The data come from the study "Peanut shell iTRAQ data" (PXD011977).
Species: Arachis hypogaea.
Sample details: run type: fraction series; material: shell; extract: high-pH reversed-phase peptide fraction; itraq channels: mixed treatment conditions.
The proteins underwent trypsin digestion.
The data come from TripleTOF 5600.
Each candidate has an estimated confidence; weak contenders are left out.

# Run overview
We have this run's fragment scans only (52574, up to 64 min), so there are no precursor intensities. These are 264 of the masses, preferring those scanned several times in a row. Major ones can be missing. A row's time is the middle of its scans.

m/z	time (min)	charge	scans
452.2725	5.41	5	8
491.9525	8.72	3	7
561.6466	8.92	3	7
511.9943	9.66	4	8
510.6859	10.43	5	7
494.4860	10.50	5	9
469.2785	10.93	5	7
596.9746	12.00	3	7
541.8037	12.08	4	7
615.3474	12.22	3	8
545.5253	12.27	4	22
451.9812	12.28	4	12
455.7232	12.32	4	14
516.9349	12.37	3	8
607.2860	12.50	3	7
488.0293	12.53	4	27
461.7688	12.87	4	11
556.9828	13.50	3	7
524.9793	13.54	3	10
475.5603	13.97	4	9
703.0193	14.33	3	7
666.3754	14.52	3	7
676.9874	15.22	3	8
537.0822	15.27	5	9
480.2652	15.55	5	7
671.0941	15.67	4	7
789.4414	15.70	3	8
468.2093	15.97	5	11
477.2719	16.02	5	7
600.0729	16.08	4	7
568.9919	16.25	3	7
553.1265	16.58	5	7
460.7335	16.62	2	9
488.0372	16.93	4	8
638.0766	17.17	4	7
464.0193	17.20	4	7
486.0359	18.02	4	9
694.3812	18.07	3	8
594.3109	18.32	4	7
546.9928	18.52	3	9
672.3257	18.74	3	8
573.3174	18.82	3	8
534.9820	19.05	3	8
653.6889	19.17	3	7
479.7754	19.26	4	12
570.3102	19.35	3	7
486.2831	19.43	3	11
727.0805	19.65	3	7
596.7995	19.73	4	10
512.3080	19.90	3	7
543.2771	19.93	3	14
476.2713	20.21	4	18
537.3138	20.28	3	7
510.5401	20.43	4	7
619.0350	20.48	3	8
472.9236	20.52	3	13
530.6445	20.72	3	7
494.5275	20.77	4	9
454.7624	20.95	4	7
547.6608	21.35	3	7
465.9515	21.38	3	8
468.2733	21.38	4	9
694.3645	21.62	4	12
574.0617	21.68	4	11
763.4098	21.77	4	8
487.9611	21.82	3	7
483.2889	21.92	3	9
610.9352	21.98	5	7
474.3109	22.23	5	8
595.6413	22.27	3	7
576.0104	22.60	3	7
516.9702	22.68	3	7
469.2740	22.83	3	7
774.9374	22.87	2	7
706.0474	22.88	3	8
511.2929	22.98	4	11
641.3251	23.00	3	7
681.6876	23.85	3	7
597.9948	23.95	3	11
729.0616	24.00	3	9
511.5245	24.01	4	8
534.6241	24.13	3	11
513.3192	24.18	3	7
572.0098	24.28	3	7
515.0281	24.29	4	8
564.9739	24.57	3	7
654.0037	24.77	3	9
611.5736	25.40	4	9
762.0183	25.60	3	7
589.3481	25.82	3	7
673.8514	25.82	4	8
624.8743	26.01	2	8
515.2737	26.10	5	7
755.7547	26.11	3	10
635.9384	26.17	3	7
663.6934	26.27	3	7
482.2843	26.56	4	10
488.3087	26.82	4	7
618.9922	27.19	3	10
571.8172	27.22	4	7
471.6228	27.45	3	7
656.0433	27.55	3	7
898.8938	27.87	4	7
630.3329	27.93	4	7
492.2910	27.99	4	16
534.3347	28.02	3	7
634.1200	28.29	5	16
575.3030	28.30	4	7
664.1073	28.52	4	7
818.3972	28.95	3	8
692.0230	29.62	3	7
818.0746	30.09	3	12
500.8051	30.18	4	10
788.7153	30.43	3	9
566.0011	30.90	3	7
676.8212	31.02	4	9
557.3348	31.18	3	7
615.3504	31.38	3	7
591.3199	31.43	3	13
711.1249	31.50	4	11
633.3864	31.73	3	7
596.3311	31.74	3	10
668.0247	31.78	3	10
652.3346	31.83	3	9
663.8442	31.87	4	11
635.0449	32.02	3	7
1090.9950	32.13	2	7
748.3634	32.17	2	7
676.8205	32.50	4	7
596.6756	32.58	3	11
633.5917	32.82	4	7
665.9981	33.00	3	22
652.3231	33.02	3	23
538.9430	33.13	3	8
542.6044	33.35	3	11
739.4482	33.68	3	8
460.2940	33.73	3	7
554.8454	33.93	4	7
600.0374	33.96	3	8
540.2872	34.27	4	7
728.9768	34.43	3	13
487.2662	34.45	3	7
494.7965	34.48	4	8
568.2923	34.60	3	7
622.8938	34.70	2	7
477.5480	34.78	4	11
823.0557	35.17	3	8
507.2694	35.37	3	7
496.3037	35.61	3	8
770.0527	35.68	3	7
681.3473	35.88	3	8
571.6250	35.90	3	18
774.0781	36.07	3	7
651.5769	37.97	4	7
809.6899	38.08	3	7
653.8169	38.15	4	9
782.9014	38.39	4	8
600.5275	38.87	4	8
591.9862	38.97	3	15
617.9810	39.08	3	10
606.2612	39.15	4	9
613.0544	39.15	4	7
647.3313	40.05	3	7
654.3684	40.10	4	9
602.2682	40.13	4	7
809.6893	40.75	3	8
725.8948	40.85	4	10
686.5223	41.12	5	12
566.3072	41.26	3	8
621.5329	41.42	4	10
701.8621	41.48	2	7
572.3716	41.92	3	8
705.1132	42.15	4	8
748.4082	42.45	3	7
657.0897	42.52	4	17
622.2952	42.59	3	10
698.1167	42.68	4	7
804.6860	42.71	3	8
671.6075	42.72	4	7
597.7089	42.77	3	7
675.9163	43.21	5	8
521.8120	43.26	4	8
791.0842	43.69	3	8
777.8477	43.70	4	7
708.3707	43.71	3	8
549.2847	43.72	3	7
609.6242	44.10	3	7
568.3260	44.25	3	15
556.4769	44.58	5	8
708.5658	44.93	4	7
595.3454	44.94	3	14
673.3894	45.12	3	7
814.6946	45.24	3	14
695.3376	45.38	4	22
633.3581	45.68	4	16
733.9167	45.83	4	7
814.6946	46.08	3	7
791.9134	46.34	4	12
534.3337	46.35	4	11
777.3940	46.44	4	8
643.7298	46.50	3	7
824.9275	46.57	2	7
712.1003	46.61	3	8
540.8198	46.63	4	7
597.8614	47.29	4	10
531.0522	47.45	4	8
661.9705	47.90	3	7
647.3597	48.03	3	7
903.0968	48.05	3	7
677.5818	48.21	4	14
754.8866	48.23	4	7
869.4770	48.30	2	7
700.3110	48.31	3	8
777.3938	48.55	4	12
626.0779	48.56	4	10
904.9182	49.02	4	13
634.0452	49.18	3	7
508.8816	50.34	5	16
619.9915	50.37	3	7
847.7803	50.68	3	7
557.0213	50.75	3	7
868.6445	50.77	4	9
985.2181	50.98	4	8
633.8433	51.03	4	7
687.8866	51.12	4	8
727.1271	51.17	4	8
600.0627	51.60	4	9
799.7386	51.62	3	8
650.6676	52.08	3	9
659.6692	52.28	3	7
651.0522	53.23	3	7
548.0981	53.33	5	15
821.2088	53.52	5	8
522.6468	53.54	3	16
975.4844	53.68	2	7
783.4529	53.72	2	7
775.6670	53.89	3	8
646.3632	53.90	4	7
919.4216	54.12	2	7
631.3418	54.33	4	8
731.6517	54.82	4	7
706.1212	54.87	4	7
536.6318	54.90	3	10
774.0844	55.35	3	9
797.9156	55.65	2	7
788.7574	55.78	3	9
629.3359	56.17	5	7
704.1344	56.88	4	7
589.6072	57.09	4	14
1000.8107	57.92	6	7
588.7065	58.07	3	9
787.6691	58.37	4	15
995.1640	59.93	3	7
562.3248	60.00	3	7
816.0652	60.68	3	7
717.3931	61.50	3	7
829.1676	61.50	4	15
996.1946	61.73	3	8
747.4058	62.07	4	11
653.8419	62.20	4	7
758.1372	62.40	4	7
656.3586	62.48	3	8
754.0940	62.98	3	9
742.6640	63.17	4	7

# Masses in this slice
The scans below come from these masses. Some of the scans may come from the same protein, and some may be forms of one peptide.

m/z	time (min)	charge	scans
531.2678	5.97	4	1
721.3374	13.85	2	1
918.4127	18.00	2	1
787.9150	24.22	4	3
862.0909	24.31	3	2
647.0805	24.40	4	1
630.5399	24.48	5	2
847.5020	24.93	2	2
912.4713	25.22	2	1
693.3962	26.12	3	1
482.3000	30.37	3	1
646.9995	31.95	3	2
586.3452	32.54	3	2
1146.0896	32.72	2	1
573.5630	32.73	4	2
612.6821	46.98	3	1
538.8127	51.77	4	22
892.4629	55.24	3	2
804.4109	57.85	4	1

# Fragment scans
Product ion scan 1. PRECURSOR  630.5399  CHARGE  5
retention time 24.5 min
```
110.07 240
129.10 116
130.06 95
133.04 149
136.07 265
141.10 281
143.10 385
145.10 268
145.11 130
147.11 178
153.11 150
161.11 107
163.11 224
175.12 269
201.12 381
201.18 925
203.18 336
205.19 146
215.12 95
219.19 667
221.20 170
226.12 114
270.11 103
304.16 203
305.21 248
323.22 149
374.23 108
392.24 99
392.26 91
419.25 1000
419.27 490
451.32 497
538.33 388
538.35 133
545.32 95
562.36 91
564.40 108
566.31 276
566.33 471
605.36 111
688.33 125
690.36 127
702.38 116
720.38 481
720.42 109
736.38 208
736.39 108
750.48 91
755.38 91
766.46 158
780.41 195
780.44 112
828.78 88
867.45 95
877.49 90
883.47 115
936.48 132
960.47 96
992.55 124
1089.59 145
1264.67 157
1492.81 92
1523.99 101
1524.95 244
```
Ion assignments: 175.12: y1 +R; 304.16: y2 +E; 1264.67: y8; 690.36: y9^2 +D; 1492.81: y10 +L; 828.78: y16^3; 419.25: b1 +[iTRAQ8plex]-N; 566.33: b2 +F; 780.41: b4 +VD; 538.33: a2; 605.36: internal-GDK[iTRAQ8plex]; 305.21: intact tag
Sequence: [iTRAQ8plex]-NFVDISK[iTRAQ8plex]EDLDLGDK[iTRAQ8plex]NEER
Assignment confidence: secure
Other possibilities: none
Protein: Uncharacterized protein (Ahy_A07g031073, A0A445C2U4)

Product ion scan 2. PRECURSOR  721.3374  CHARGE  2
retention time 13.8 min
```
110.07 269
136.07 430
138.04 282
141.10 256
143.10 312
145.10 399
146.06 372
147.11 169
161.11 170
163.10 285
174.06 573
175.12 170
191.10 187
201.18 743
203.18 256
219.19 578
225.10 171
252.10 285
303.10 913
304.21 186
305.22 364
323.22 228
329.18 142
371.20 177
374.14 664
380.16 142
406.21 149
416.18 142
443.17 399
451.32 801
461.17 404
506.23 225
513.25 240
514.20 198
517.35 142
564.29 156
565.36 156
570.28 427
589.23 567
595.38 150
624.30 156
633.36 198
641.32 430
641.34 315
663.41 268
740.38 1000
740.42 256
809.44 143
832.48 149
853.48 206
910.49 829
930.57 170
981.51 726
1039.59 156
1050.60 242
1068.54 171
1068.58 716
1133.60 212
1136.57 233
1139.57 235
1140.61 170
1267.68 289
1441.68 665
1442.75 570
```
Ion assignments: 175.12: y1 +R; 513.25: y4 +SHN; 570.28: y5 +G; 641.32: y6 +A; 740.38: y7 +V; 853.48: y8 +L; 910.49: y9 +G; 981.51: y10 +A; 1068.54: y11 +S; 1139.57: y12 +A; 174.06: b1 +[Acetyl]-M; 303.10: b2 +E; 374.14: b3 +A; 461.17: b4 +S; 589.23: b6 +AG; 443.17: b4-H2O; 514.20: b5-H2O; 146.06: a1; 1441.68: precursor; 225.10: internal-SH; 110.07: immonium H
Sequence: [Acetyl]-MEASAGLVAGSHNR
Assignment confidence: secure
Other possibilities: none
Protein: Cellulose synthase (Ahy_B01g055166, A0A445AVE6)

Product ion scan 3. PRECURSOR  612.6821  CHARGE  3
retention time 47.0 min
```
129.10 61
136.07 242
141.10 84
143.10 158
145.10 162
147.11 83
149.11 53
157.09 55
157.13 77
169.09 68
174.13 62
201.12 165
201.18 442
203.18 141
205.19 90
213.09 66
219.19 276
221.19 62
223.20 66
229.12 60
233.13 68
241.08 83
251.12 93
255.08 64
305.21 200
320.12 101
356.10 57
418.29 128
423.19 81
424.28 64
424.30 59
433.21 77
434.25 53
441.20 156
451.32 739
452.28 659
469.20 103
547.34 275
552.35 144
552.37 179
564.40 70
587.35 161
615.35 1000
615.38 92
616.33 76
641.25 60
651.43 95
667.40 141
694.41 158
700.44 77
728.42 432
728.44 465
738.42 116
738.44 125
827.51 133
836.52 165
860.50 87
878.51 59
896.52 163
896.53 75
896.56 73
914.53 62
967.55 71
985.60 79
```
Ion assignments: 451.32: y1 +K[iTRAQ8plex]; 552.37: y2 +T; 667.40: y3 +D; 738.44: y4 +A; 452.28: b1 +[iTRAQ8plex]-F; 615.35: b2 +Y; 728.42: b3 +I; 827.51: b4 +V; 914.53: b5 +S; 896.52: b5-H2O; 967.55: b6-H2O; 587.35: a2; 700.44: a3; 136.07: immonium Y
Sequence: [iTRAQ8plex]-FYIVSALADTK[iTRAQ8plex]
Assignment confidence: secure
Other possibilities: none
Protein: YbaK/aminoacyl-tRNA synthetase-associated domain-containing protein (Ahy_A08g038282, A0A445BT29)

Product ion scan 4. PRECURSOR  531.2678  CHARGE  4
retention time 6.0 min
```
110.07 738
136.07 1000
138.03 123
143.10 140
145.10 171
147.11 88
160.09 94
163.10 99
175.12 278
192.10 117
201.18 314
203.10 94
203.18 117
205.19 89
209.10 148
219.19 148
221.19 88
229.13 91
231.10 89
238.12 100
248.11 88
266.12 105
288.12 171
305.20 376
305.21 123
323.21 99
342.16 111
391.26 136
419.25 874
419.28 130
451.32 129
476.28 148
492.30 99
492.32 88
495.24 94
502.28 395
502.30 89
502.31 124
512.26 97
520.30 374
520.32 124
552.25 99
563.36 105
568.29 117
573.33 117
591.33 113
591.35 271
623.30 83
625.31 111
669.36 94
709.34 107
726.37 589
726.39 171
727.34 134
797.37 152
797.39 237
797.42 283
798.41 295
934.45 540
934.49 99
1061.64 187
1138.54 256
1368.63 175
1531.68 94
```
Ion assignments: 175.12: y1 +R; 568.29: y4 +QHQ; 726.37: y6 +GT; 797.39: y7 +A; 934.45: y8 +H; 1138.54: y10 +GF; 1368.63: y12 +TE; 1531.68: y13 +Y; 419.25: b1 +[iTRAQ8plex]-N; 520.30: b2 +T; 591.35: b3 +A; 727.34: b11^2; 709.34: y6-NH3; 502.30: b2-H2O; 573.33: b3-H2O; 391.26: a1; 492.30: a2; 209.10: internal-HA; 288.12: internal-TEG; 342.16: internal-GFH; 110.07: immonium H; 136.07: immonium Y; 305.21: intact tag
Sequence: [iTRAQ8plex]-NTAYTEGFHAGTQHQR
Assignment confidence: secure
Other possibilities: none
Protein: YbaK/aminoacyl-tRNA synthetase-associated domain-containing protein (Ahy_A08g038282, A0A445BT29)

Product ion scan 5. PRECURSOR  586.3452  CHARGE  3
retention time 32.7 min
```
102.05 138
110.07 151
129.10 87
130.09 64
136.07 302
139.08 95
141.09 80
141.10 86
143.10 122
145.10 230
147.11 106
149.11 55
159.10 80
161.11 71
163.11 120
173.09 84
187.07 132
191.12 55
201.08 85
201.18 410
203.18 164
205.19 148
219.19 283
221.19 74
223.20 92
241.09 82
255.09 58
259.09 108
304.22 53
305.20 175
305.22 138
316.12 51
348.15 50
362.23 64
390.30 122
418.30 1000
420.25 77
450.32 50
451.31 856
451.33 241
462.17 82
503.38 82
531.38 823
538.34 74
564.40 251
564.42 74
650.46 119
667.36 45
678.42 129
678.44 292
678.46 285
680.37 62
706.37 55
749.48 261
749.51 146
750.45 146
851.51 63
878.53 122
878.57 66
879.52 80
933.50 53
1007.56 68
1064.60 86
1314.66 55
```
Ion assignments: 451.31: y1 +K[iTRAQ8plex]; 564.40: y2 +L; 750.45: y4 +GE; 879.52: y5 +E; 418.30: b1 +[iTRAQ8plex]-L; 531.38: b2 +L; 678.44: b3 +F; 749.48: b4 +A; 878.53: b5 +E; 1007.56: b6 +E; 1064.60: b7 +G; 390.30: a1; 503.38: a2; 650.46: a3; 259.09: internal-EE; 348.15: internal-FAE; 102.05: immonium E
Sequence: [iTRAQ8plex]-LLFAEEGELK[iTRAQ8plex]
Assignment confidence: secure
Other possibilities: none
Protein: RRM domain-containing protein (Ahy_A04g017197, A0A445DA99)

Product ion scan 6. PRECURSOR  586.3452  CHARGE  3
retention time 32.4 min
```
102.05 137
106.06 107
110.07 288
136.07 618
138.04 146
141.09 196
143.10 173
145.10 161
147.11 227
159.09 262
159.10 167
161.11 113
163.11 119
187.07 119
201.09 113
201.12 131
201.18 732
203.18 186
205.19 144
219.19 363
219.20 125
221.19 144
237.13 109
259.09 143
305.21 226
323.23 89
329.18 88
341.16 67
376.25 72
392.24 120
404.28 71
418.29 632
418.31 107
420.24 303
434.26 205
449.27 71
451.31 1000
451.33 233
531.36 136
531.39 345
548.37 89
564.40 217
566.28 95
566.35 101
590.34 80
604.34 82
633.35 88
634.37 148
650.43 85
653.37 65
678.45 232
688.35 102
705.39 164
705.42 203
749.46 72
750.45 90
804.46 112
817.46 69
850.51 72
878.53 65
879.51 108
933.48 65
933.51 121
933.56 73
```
The same precursor as scan 5 and at about the same time. The peaks in common include scan 5's b1, b2, b3, b5, y1, y2 and y5.
Ion assignments: 451.31: y1 +K[iTRAQ8plex]; 564.40: y2 +L; 879.51: y5 +EGE; 418.29: b1 +[iTRAQ8plex]-L; 531.39: b2 +L; 678.45: b3 +F; 878.53: b5 +AE; 102.05: immonium E; 305.21: intact tag
Sequence: [iTRAQ8plex]-LLFAEEGELK[iTRAQ8plex]
Assignment confidence: secure
Other possibilities: none
Protein: RRM domain-containing protein (Ahy_A04g017197, A0A445DA99)

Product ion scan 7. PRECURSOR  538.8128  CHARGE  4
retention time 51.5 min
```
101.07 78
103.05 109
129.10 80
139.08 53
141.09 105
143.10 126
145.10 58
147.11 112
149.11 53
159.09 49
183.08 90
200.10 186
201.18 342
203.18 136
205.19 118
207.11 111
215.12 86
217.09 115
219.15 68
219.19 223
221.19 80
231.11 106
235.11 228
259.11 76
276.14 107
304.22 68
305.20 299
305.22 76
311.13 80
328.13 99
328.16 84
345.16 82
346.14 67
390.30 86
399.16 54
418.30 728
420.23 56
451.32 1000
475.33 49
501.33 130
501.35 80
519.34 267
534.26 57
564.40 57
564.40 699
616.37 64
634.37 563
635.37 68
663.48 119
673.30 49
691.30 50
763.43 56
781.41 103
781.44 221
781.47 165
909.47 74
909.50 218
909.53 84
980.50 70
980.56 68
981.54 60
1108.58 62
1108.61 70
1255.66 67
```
Ion assignments: none
Sequence: unidentified

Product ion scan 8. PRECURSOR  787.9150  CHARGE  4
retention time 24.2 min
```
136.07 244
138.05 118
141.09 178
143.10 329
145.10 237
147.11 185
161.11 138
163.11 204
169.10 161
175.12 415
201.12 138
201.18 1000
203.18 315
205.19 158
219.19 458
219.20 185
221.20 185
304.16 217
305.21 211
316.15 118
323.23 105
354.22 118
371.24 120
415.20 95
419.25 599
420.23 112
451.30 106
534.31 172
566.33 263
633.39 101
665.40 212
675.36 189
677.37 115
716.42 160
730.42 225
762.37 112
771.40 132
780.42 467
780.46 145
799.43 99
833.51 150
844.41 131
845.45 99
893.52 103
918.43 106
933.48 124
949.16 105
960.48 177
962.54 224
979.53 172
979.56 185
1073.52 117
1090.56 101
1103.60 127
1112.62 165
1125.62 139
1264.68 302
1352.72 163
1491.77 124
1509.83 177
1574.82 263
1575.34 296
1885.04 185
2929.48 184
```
Same neutral mass as scan 1, at another charge and at about the same time. Shared peaks include scan 1's b1, b2, b4, y1, y2 and y8.
Ion assignments: 175.12: y1 +R; 304.16: y2 +E; 979.56: y5 +K[iTRAQ8plex]NE; 1264.68: y8 +LGD; 419.25: b1 +[iTRAQ8plex]-N; 566.33: b2 +F; 665.40: b3 +V; 780.42: b4 +D; 893.52: b5 +I; 1885.04: b11; 949.16: b17^3; 415.20: y3-H2O; 962.54: b6-H2O
Sequence: [iTRAQ8plex]-NFVDISK[iTRAQ8plex]EDLDLGDK[iTRAQ8plex]NEER
Assignment confidence: secure
Other possibilities: none
Protein: Uncharacterized protein (Ahy_A07g031073, A0A445C2U4)

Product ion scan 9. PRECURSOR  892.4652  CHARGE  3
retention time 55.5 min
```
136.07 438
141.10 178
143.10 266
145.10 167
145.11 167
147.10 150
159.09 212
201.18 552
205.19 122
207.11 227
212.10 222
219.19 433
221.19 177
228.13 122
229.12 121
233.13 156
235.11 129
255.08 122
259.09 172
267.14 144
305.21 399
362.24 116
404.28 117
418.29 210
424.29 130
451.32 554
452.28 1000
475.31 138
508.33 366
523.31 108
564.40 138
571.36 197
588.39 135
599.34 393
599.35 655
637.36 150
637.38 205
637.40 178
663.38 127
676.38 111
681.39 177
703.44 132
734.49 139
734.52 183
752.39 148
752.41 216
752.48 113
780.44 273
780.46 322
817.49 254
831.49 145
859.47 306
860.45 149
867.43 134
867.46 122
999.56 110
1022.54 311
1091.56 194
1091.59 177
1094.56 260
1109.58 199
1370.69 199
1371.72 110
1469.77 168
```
Ion assignments: 451.32: y1 +K[iTRAQ8plex]; 508.33: y2 +G; 637.38: y3 +E; 452.28: b1 +[iTRAQ8plex]-F; 599.35: b2 +F; 859.47: b4 +PY; 1022.54: b5 +Y; 1109.58: b6 +S; 1370.69: b8 +FN; 1469.77: b9 +V; 1091.56: b6-H2O; 424.29: a1; 571.36: a2; 136.07: immonium Y
Sequence: [iTRAQ8plex]-FFPYYSFNVLGGLDNEGK[iTRAQ8plex]
Assignment confidence: secure
Other possibilities: none
Protein: Proteasome subunit beta (Ahy_A02g006243, A0A445E9A2)

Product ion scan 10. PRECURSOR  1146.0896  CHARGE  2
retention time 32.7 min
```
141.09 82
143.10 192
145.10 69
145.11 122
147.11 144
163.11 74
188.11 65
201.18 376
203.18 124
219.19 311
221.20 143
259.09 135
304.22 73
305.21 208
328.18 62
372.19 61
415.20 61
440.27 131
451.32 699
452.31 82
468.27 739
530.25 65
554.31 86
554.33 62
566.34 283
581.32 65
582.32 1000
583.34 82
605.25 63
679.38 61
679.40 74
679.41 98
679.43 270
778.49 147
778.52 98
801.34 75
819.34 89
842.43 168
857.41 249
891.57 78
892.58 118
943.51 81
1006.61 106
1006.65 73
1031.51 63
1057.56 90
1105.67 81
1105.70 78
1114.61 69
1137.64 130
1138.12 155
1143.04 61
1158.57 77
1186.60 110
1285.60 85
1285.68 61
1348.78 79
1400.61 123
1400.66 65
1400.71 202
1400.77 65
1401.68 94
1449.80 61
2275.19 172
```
Ion assignments: 451.32: y1 +K[iTRAQ8plex]; 566.34: y2 +D; 679.43: y3 +I; 778.49: y4 +V; 891.57: y5 +I; 1006.61: y6 +D; 1105.67: y7 +V; 1348.78: y9 +NE; 1449.80: y10 +T; 468.27: b1 +[iTRAQ8plex]-Y; 582.32: b2 +N; 679.38: b3 +P; 842.43: b4 +Y; 1400.66: b9; 440.27: a1; 554.33: a2; 328.18: internal-VDI; 605.25: internal-PYTNE
Sequence: [iTRAQ8plex]-YNPYTNEVDIVIDK[iTRAQ8plex]
Assignment confidence: secure
Other possibilities: none
Protein: Strictosidine synthase conserved region domain-containing protein (Ahy_A03g013770, A0A445DW73)

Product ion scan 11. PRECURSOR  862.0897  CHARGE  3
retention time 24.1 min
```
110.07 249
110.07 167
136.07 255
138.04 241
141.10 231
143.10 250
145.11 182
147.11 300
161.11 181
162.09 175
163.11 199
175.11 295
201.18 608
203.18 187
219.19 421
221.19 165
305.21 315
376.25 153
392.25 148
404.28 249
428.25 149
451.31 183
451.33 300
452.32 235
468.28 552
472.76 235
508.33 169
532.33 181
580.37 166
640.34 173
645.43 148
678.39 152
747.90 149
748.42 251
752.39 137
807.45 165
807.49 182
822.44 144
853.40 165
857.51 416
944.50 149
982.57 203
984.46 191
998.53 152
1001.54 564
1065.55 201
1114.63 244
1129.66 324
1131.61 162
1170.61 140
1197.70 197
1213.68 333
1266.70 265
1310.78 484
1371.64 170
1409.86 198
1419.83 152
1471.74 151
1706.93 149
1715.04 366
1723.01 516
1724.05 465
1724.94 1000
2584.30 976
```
Ion assignments: 451.31: y1 +K[iTRAQ8plex]; 580.37: y2 +E; 1371.64: y8; 468.28: b1 +[iTRAQ8plex]-Y; 807.45: b4 +PIE; 944.50: b5 +H; 472.76: b5^2; 1001.54: b6 +G; 1114.63: b7 +I; 1213.68: b8 +V; 2584.30: precursor; 110.07: immonium H; 136.07: immonium Y; 305.21: intact tag
Sequence: [iTRAQ8plex]-YPIEHGIVNNWDDM[Oxidation]EK[iTRAQ8plex]
Assignment confidence: secure
Other possibilities: none
Protein: Actin (Ahy_A03g016748, A0A445A9X6)

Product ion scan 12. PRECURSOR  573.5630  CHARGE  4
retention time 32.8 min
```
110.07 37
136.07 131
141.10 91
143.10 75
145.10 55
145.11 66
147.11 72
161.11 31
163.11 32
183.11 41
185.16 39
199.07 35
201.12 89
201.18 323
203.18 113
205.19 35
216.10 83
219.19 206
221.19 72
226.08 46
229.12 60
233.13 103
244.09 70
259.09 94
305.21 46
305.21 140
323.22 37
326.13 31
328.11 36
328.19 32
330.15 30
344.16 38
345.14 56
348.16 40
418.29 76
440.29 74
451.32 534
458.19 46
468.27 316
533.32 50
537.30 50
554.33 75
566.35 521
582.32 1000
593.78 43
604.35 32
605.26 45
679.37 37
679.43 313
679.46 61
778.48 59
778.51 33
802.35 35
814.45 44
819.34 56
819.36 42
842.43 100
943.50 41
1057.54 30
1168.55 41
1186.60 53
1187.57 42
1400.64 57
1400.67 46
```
Same neutral mass as scan 10, in a different charge state and at about the same time. Recurring here: that scan's b1, b2, b3, b4, b9, y1, y2 and y3.
Ion assignments: 451.32: y1 +K[iTRAQ8plex]; 566.35: y2 +D; 679.43: y3 +I; 778.51: y4 +V; 468.27: b1 +[iTRAQ8plex]-Y; 582.32: b2 +N; 679.37: b3 +P; 842.43: b4 +Y; 943.50: b5 +T; 1057.54: b6 +N; 1400.67: b9 +EVD; 1168.55: b7-H2O; 440.29: a1; 554.33: a2; 201.12: internal-EV-CO; 216.10: internal-TN; 229.12: internal-EV; 244.09: internal-NE; 328.19: internal-VDI; 345.14: internal-TNE; 458.19: internal-NEVD; 605.26: internal-PYTNE; 136.07: immonium Y
Sequence: [iTRAQ8plex]-YNPYTNEVDIVIDK[iTRAQ8plex]
Assignment confidence: secure
Other possibilities: none
Protein: Strictosidine synthase conserved region domain-containing protein (Ahy_A03g013770, A0A445DW73)

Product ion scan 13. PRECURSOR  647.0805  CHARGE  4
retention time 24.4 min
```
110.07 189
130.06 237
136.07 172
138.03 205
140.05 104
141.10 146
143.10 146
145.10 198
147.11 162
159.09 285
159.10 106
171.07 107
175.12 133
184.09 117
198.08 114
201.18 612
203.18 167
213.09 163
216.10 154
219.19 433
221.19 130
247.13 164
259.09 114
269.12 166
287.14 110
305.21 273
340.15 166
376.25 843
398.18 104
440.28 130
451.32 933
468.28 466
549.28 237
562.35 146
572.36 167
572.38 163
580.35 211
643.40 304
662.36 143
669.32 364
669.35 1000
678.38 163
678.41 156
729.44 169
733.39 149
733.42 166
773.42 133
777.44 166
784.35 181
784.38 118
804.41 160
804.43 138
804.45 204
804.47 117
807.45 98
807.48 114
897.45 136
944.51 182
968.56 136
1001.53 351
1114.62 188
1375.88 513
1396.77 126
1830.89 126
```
Ion assignments: 451.32: y1 +K[iTRAQ8plex]; 580.35: y2 +E; 468.28: b1 +[iTRAQ8plex]-Y; 678.41: b3 +PI; 807.45: b4 +E; 944.51: b5 +H; 1001.53: b6 +G; 1114.62: b7 +I; 562.35: y2-H2O; 440.28: a1; 110.07: immonium H; 136.07: immonium Y; 305.21: intact tag
Sequence: [iTRAQ8plex]-YPIEHGIVNNWDDM[Oxidation]EK[iTRAQ8plex] isolated at M+1
Assignment confidence: favoured
Other possibilities: [iTRAQ8plex]-YPIEHGIVNN[Deamidated]WDDM[Oxidation]EK[iTRAQ8plex] [outside chance]; [iTRAQ8plex]-YPIEHGIVN[Deamidated]NWDDM[Oxidation]EK[iTRAQ8plex] [outside chance]
A deamidated peptide is hard to tell from a heavier isotope of the unmodified one.
Protein: Actin (Ahy_A03g016748, A0A445A9X6)

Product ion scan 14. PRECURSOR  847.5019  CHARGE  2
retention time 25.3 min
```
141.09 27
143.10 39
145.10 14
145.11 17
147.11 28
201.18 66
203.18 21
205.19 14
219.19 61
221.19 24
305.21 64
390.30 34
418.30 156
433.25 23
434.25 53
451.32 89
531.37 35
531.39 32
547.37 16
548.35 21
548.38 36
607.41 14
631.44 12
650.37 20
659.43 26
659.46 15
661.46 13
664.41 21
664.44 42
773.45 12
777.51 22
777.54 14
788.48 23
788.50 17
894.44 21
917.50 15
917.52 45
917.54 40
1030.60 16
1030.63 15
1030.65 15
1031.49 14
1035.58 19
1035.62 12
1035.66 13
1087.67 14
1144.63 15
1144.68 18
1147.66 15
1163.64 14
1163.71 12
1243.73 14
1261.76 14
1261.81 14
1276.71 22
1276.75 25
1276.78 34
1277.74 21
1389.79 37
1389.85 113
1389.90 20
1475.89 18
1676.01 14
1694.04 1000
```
Ion assignments: 451.32: y1 +K[iTRAQ8plex]; 607.41: y3 +GV; 664.44: y4 +G; 777.51: y5 +I; 1035.62: y7 +EE; 1163.64: y8 +Q; 1276.75: y9 +L; 418.30: b1 +[iTRAQ8plex]-I; 531.39: b2 +L; 659.43: b3 +Q; 788.48: b4 +E; 917.52: b5 +E; 1030.60: b6 +I; 1144.63: b8 +GG; 1243.73: b9 +V; 390.30: a1; 631.44: a3; 1694.04: precursor; 305.21: intact tag
Sequence: [iTRAQ8plex]-ILQEEIGGVK[iTRAQ8plex]
Assignment confidence: secure
Other possibilities: none
Protein: Eukaryotic translation initiation factor 3 subunit I (Ahy_B03g061977, A0A444ZSN4)

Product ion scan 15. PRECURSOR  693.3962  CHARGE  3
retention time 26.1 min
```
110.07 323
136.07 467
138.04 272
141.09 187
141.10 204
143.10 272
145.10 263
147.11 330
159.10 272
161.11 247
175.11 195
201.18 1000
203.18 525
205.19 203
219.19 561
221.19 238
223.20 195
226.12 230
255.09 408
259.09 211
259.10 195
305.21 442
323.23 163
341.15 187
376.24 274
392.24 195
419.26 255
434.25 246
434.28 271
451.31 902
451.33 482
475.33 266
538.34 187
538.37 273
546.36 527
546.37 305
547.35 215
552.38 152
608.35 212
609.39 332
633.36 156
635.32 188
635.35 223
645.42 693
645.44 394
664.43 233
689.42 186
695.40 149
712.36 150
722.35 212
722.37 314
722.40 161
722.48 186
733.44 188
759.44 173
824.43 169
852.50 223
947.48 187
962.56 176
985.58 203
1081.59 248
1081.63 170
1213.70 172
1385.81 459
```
Ion assignments: 451.33: y1 +K[iTRAQ8plex]; 552.38: y2 +T; 609.39: y3 +G; 722.48: y4 +L; 475.33: b2 +[iTRAQ8plex]-AV; 546.36: b3 +A; 645.42: b4 +V; 985.58: b7 +PEN; 962.56: y6-H2O; 538.34: y7-H2O^2; 1081.63: b8-NH3
Sequence: [iTRAQ8plex]-AVAVPENIEELGTK[iTRAQ8plex]
Assignment confidence: probable
Other possibilities: none
Protein: Ribosomal protein L7/L12 C-terminal domain-containing protein (Ahy_B10g101663, A0A444X018)

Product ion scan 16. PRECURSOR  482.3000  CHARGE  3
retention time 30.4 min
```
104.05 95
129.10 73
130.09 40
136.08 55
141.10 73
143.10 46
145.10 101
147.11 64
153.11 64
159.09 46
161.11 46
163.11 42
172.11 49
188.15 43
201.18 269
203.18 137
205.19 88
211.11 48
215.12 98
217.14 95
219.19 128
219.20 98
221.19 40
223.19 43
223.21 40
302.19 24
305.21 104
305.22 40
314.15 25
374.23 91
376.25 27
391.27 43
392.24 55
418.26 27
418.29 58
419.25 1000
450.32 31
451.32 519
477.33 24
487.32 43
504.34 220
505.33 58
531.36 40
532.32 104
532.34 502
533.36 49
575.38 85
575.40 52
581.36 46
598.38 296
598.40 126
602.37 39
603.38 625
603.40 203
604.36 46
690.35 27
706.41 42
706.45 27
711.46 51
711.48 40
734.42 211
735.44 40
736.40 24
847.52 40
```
Ion assignments: 451.32: y1 +K[iTRAQ8plex]; 598.38: y2 +F; 711.48: y3 +I; 419.25: b1 +[iTRAQ8plex]-N; 532.34: b2 +L; 603.38: b3 +A; 734.42: b4 +M; 847.52: b5 +I; 581.36: y2-NH3; 391.27: a1; 504.34: a2; 575.38: a3; 104.05: immonium M
Sequence: [iTRAQ8plex]-NLAMIFK[iTRAQ8plex]
Assignment confidence: secure
Other possibilities: none
Protein: YbaK/aminoacyl-tRNA synthetase-associated domain-containing protein (Ahy_A08g038282, A0A445BT29)

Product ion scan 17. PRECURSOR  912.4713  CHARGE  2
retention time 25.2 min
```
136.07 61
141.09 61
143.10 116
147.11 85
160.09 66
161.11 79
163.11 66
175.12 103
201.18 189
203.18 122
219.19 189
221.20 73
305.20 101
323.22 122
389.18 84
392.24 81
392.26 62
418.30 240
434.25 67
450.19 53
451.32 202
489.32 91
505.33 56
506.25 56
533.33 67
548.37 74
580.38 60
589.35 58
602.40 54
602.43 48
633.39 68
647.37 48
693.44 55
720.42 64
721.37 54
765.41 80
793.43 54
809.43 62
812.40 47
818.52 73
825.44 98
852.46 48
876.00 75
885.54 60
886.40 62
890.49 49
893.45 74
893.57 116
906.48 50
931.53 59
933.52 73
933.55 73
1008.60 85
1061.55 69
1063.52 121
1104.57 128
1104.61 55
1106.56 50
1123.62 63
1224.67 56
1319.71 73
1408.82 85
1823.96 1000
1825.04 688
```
Ion assignments: 175.12: y1 +R; 765.41: y6; 893.45: y7 +Q; 1104.57: y9 +PN; 392.24: b1 +[iTRAQ8plex]-S; 505.33: b2 +L; 633.39: b3 +Q; 720.42: b4 +S; 931.53: b6 +PN; 1823.96: precursor
Sequence: [iTRAQ8plex]-SLQSPNQGFWISR
Assignment confidence: probable
Other possibilities: none
Protein: SAC domain-containing protein (Ahy_A04g019138, A0A445DFD4)

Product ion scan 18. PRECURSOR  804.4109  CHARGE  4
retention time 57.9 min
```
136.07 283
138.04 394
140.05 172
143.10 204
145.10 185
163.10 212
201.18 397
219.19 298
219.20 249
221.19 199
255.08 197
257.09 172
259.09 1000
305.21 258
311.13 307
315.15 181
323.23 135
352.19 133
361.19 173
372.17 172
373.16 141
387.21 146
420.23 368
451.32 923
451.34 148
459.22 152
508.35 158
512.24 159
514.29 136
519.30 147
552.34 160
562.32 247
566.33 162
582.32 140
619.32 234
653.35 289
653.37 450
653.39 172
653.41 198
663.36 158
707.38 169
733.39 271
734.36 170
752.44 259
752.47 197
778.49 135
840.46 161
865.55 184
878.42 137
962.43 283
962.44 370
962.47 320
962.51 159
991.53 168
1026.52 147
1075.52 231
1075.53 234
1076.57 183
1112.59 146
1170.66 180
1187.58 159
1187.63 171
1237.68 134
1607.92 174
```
Ion assignments: 451.32: y1 +K[iTRAQ8plex]; 566.33: y2 +D; 653.37: y3 +S; 752.44: y4 +V; 1170.66: y8; 420.23: b1 +[iTRAQ8plex]-D; 562.32: b3 +AA; 734.36: b5 +GD; 962.44: b7 +NN; 1075.53: b8 +L; 136.07: immonium Y; 305.21: intact tag
Sequence: [iTRAQ8plex]-DAAGDNNLIGQFGVGFYSAFLVSDK[iTRAQ8plex] isolated at M+1
Assignment confidence: favoured
Other possibilities: [iTRAQ8plex]-DAAGDNNLIGQ[Deamidated]FGVGFYSAFLVSDK[iTRAQ8plex] [outside chance]
A deamidated peptide is hard to tell from a heavier isotope of the unmodified one.
Protein: Uncharacterized protein (Ahy_A07g031073, A0A445C2U4)

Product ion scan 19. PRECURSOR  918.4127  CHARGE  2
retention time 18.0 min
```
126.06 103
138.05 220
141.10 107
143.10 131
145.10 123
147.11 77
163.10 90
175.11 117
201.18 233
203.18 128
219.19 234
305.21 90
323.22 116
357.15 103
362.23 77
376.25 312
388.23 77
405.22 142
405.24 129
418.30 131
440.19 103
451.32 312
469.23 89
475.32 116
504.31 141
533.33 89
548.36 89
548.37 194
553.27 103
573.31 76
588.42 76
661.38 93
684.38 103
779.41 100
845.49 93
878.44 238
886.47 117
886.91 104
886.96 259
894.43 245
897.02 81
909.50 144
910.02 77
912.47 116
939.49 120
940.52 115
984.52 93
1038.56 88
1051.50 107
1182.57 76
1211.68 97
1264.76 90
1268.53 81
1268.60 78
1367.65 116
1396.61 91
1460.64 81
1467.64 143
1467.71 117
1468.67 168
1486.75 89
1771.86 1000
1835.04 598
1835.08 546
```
Ion assignments: 469.23: y3 +FM[Oxidation]R; 1460.64: y13; 376.25: b1 +[iTRAQ8plex]-A; 504.31: b2 +Q; 779.41: b5 +SMG; 894.43: b6 +D; 1367.65: b11; 878.44: y8-CH4SO; 305.21: intact tag
Sequence: [iTRAQ8plex]-AQSMGDASSLDFM[Oxidation]R
Assignment confidence: probable
Other possibilities: none
Protein: Uncharacterized protein (Ahy_A07g031073, A0A445C2U4)

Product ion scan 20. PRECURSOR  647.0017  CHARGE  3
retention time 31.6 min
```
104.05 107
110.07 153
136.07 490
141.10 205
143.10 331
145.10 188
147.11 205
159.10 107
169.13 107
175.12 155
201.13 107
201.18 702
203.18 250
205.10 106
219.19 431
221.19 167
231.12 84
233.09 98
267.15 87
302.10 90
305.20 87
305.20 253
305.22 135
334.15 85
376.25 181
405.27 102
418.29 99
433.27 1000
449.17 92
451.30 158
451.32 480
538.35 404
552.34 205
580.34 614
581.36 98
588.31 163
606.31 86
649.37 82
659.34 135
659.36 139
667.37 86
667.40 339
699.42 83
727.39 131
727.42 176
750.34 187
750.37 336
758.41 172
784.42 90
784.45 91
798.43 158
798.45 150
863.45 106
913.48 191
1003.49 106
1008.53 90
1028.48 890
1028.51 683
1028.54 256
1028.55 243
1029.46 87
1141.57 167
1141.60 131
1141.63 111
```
Ion assignments: 451.32: y1 +K[iTRAQ8plex]; 538.35: y2 +S; 667.40: y3 +E; 798.43: y4 +M; 433.27: b1 +[iTRAQ8plex]-Q; 580.34: b2 +F; 727.42: b3 +F; 784.42: b4 +G; 913.48: b5 +E; 1028.51: b6 +D; 1141.60: b7 +L; 1008.53: y6-H2O; 405.27: a1; 552.34: a2; 699.42: a3; 449.17: internal-FGED; 104.05: immonium M
Sequence: [iTRAQ8plex]-QFFGEDLMESK[iTRAQ8plex]
Assignment confidence: secure
Other possibilities: none
Protein: Aldehyde dehydrogenase (Ahy_A03g012221, A0A445DSU1)

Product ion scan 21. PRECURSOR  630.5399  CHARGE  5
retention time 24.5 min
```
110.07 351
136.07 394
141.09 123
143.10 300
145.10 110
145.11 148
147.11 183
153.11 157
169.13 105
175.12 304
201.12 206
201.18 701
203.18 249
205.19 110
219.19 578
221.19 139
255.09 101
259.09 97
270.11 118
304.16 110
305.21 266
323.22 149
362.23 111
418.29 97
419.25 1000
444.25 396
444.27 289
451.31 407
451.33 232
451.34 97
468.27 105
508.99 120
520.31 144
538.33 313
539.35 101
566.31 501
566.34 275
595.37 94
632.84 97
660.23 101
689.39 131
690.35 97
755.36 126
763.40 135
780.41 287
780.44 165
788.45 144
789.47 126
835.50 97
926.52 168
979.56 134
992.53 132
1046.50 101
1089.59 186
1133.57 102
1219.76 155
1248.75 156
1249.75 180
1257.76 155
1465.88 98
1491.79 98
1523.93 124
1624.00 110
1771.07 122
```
The same precursor as scan 1 and at about the same time. The peaks in common include scan 1's b1, b4, y1, y2 and y9^2.
Ion assignments: 175.12: y1 +R; 304.16: y2 +E; 632.84: y8^2; 690.35: y9^2 +D; 419.25: b1 +[iTRAQ8plex]-N; 566.31: b2 +F; 780.41: b4 +VD; 1133.57: y7-H2O; 763.40: b4-NH3; 538.33: a2; 305.21: intact tag
Sequence: [iTRAQ8plex]-NFVDISK[iTRAQ8plex]EDLDLGDK[iTRAQ8plex]NEER
Assignment confidence: probable
Other possibilities: none
Protein: Uncharacterized protein (Ahy_A07g031073, A0A445C2U4)

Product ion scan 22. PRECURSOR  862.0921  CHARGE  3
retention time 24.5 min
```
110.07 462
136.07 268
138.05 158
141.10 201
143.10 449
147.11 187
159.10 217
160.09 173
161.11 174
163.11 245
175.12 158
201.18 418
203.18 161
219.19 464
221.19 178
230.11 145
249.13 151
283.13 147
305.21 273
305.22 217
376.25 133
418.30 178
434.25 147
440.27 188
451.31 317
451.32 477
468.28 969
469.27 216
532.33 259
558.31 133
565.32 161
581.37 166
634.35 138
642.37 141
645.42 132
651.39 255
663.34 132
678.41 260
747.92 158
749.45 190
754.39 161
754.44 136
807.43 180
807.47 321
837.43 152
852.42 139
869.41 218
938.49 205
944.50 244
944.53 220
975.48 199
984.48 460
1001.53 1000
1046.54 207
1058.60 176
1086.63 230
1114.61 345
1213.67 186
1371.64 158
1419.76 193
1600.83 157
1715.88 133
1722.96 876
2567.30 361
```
Same precursor as scan 11 and at about the same time. The peaks in common include that scan's b1, b6, b7, b8 and y8.
Ion assignments: 451.32: y1 +K[iTRAQ8plex]; 1371.64: y8; 468.28: b1 +[iTRAQ8plex]-Y; 565.32: b2 +P; 678.41: b3 +I; 807.47: b4 +E; 944.53: b5 +H; 1001.53: b6 +G; 1114.61: b7 +I; 1213.67: b8 +V; 440.27: a1; 1086.63: a7; 110.07: immonium H; 136.07: immonium Y
Sequence: [iTRAQ8plex]-YPIEHGIVNNWDDM[Oxidation]EK[iTRAQ8plex]
Assignment confidence: secure
Other possibilities: none
Protein: Actin (Ahy_A03g016748, A0A445A9X6)

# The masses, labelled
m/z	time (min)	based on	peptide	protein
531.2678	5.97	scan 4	[iTRAQ8plex]-NTAYTEGFHAGTQHQR	YbaK/aminoacyl-tRNA synthetase-associated domain-containing protein (A0A445BT29)
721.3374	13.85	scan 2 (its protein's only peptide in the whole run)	[Acetyl]-MEASAGLVAGSHNR	Cellulose synthase (A0A445AVE6) (rests on one peptide)
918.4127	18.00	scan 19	[iTRAQ8plex]-AQSMGDASSLDFM[Oxidation]R	Uncharacterized protein (A0A445C2U4)
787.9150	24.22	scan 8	[iTRAQ8plex]-NFVDISK[iTRAQ8plex]EDLDLGDK[iTRAQ8plex]NEER	Uncharacterized protein (A0A445C2U4)
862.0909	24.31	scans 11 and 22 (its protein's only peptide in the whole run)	[iTRAQ8plex]-YPIEHGIVNNWDDM[Oxidation]EK[iTRAQ8plex]	Actin (A0A445A9X6) (rests on one peptide)
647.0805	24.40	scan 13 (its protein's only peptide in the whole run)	[iTRAQ8plex]-YPIEHGIVNNWDDM[Oxidation]EK[iTRAQ8plex] isolated at M+1 (uncertain)	Actin (A0A445A9X6) (rests on one peptide)
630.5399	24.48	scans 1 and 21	[iTRAQ8plex]-NFVDISK[iTRAQ8plex]EDLDLGDK[iTRAQ8plex]NEER	Uncharacterized protein (A0A445C2U4)
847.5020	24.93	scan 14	[iTRAQ8plex]-ILQEEIGGVK[iTRAQ8plex]	Eukaryotic translation initiation factor 3 subunit I (A0A444ZSN4)
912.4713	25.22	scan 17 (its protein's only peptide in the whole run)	[iTRAQ8plex]-SLQSPNQGFWISR	SAC domain-containing protein (A0A445DFD4) (rests on one peptide)
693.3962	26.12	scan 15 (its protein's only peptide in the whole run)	[iTRAQ8plex]-AVAVPENIEELGTK[iTRAQ8plex]	Ribosomal protein L7/L12 C-terminal domain-containing protein (A0A444X018) (rests on one peptide)
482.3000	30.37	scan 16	[iTRAQ8plex]-NLAMIFK[iTRAQ8plex]	YbaK/aminoacyl-tRNA synthetase-associated domain-containing protein (A0A445BT29)
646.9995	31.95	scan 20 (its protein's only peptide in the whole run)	[iTRAQ8plex]-QFFGEDLMESK[iTRAQ8plex]	Aldehyde dehydrogenase (A0A445DSU1) (rests on one peptide)
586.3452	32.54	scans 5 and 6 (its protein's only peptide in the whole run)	[iTRAQ8plex]-LLFAEEGELK[iTRAQ8plex]	RRM domain-containing protein (A0A445DA99) (rests on one peptide)
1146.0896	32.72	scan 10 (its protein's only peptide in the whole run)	[iTRAQ8plex]-YNPYTNEVDIVIDK[iTRAQ8plex]	Strictosidine synthase conserved region domain-containing protein (A0A445DW73) (rests on one peptide)
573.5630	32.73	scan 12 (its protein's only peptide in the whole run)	[iTRAQ8plex]-YNPYTNEVDIVIDK[iTRAQ8plex]	Strictosidine synthase conserved region domain-containing protein (A0A445DW73) (rests on one peptide)
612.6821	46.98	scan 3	[iTRAQ8plex]-FYIVSALADTK[iTRAQ8plex]	YbaK/aminoacyl-tRNA synthetase-associated domain-containing protein (A0A445BT29)
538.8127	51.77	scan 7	unknown	-
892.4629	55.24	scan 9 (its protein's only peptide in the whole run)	[iTRAQ8plex]-FFPYYSFNVLGGLDNEGK[iTRAQ8plex]	Proteasome subunit beta (A0A445E9A2) (rests on one peptide)
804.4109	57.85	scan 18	[iTRAQ8plex]-DAAGDNNLIGQFGVGFYSAFLVSDK[iTRAQ8plex] isolated at M+1 (uncertain)	Uncharacterized protein (A0A445C2U4)

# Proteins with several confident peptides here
- Scans 1, 8, 18, 19 and 21: 3 peptides of Uncharacterized protein (Ahy_A07g031073, A0A445C2U4). These scans cover residues 195-219, 597-615 and 671-684 of its 789 residues.
- Scans 3, 4 and 16: 3 peptides of YbaK/aminoacyl-tRNA synthetase-associated domain-containing protein (Ahy_A08g038282, A0A445BT29). These scans cover residues 57-67 and 297-319 of its 322 residues.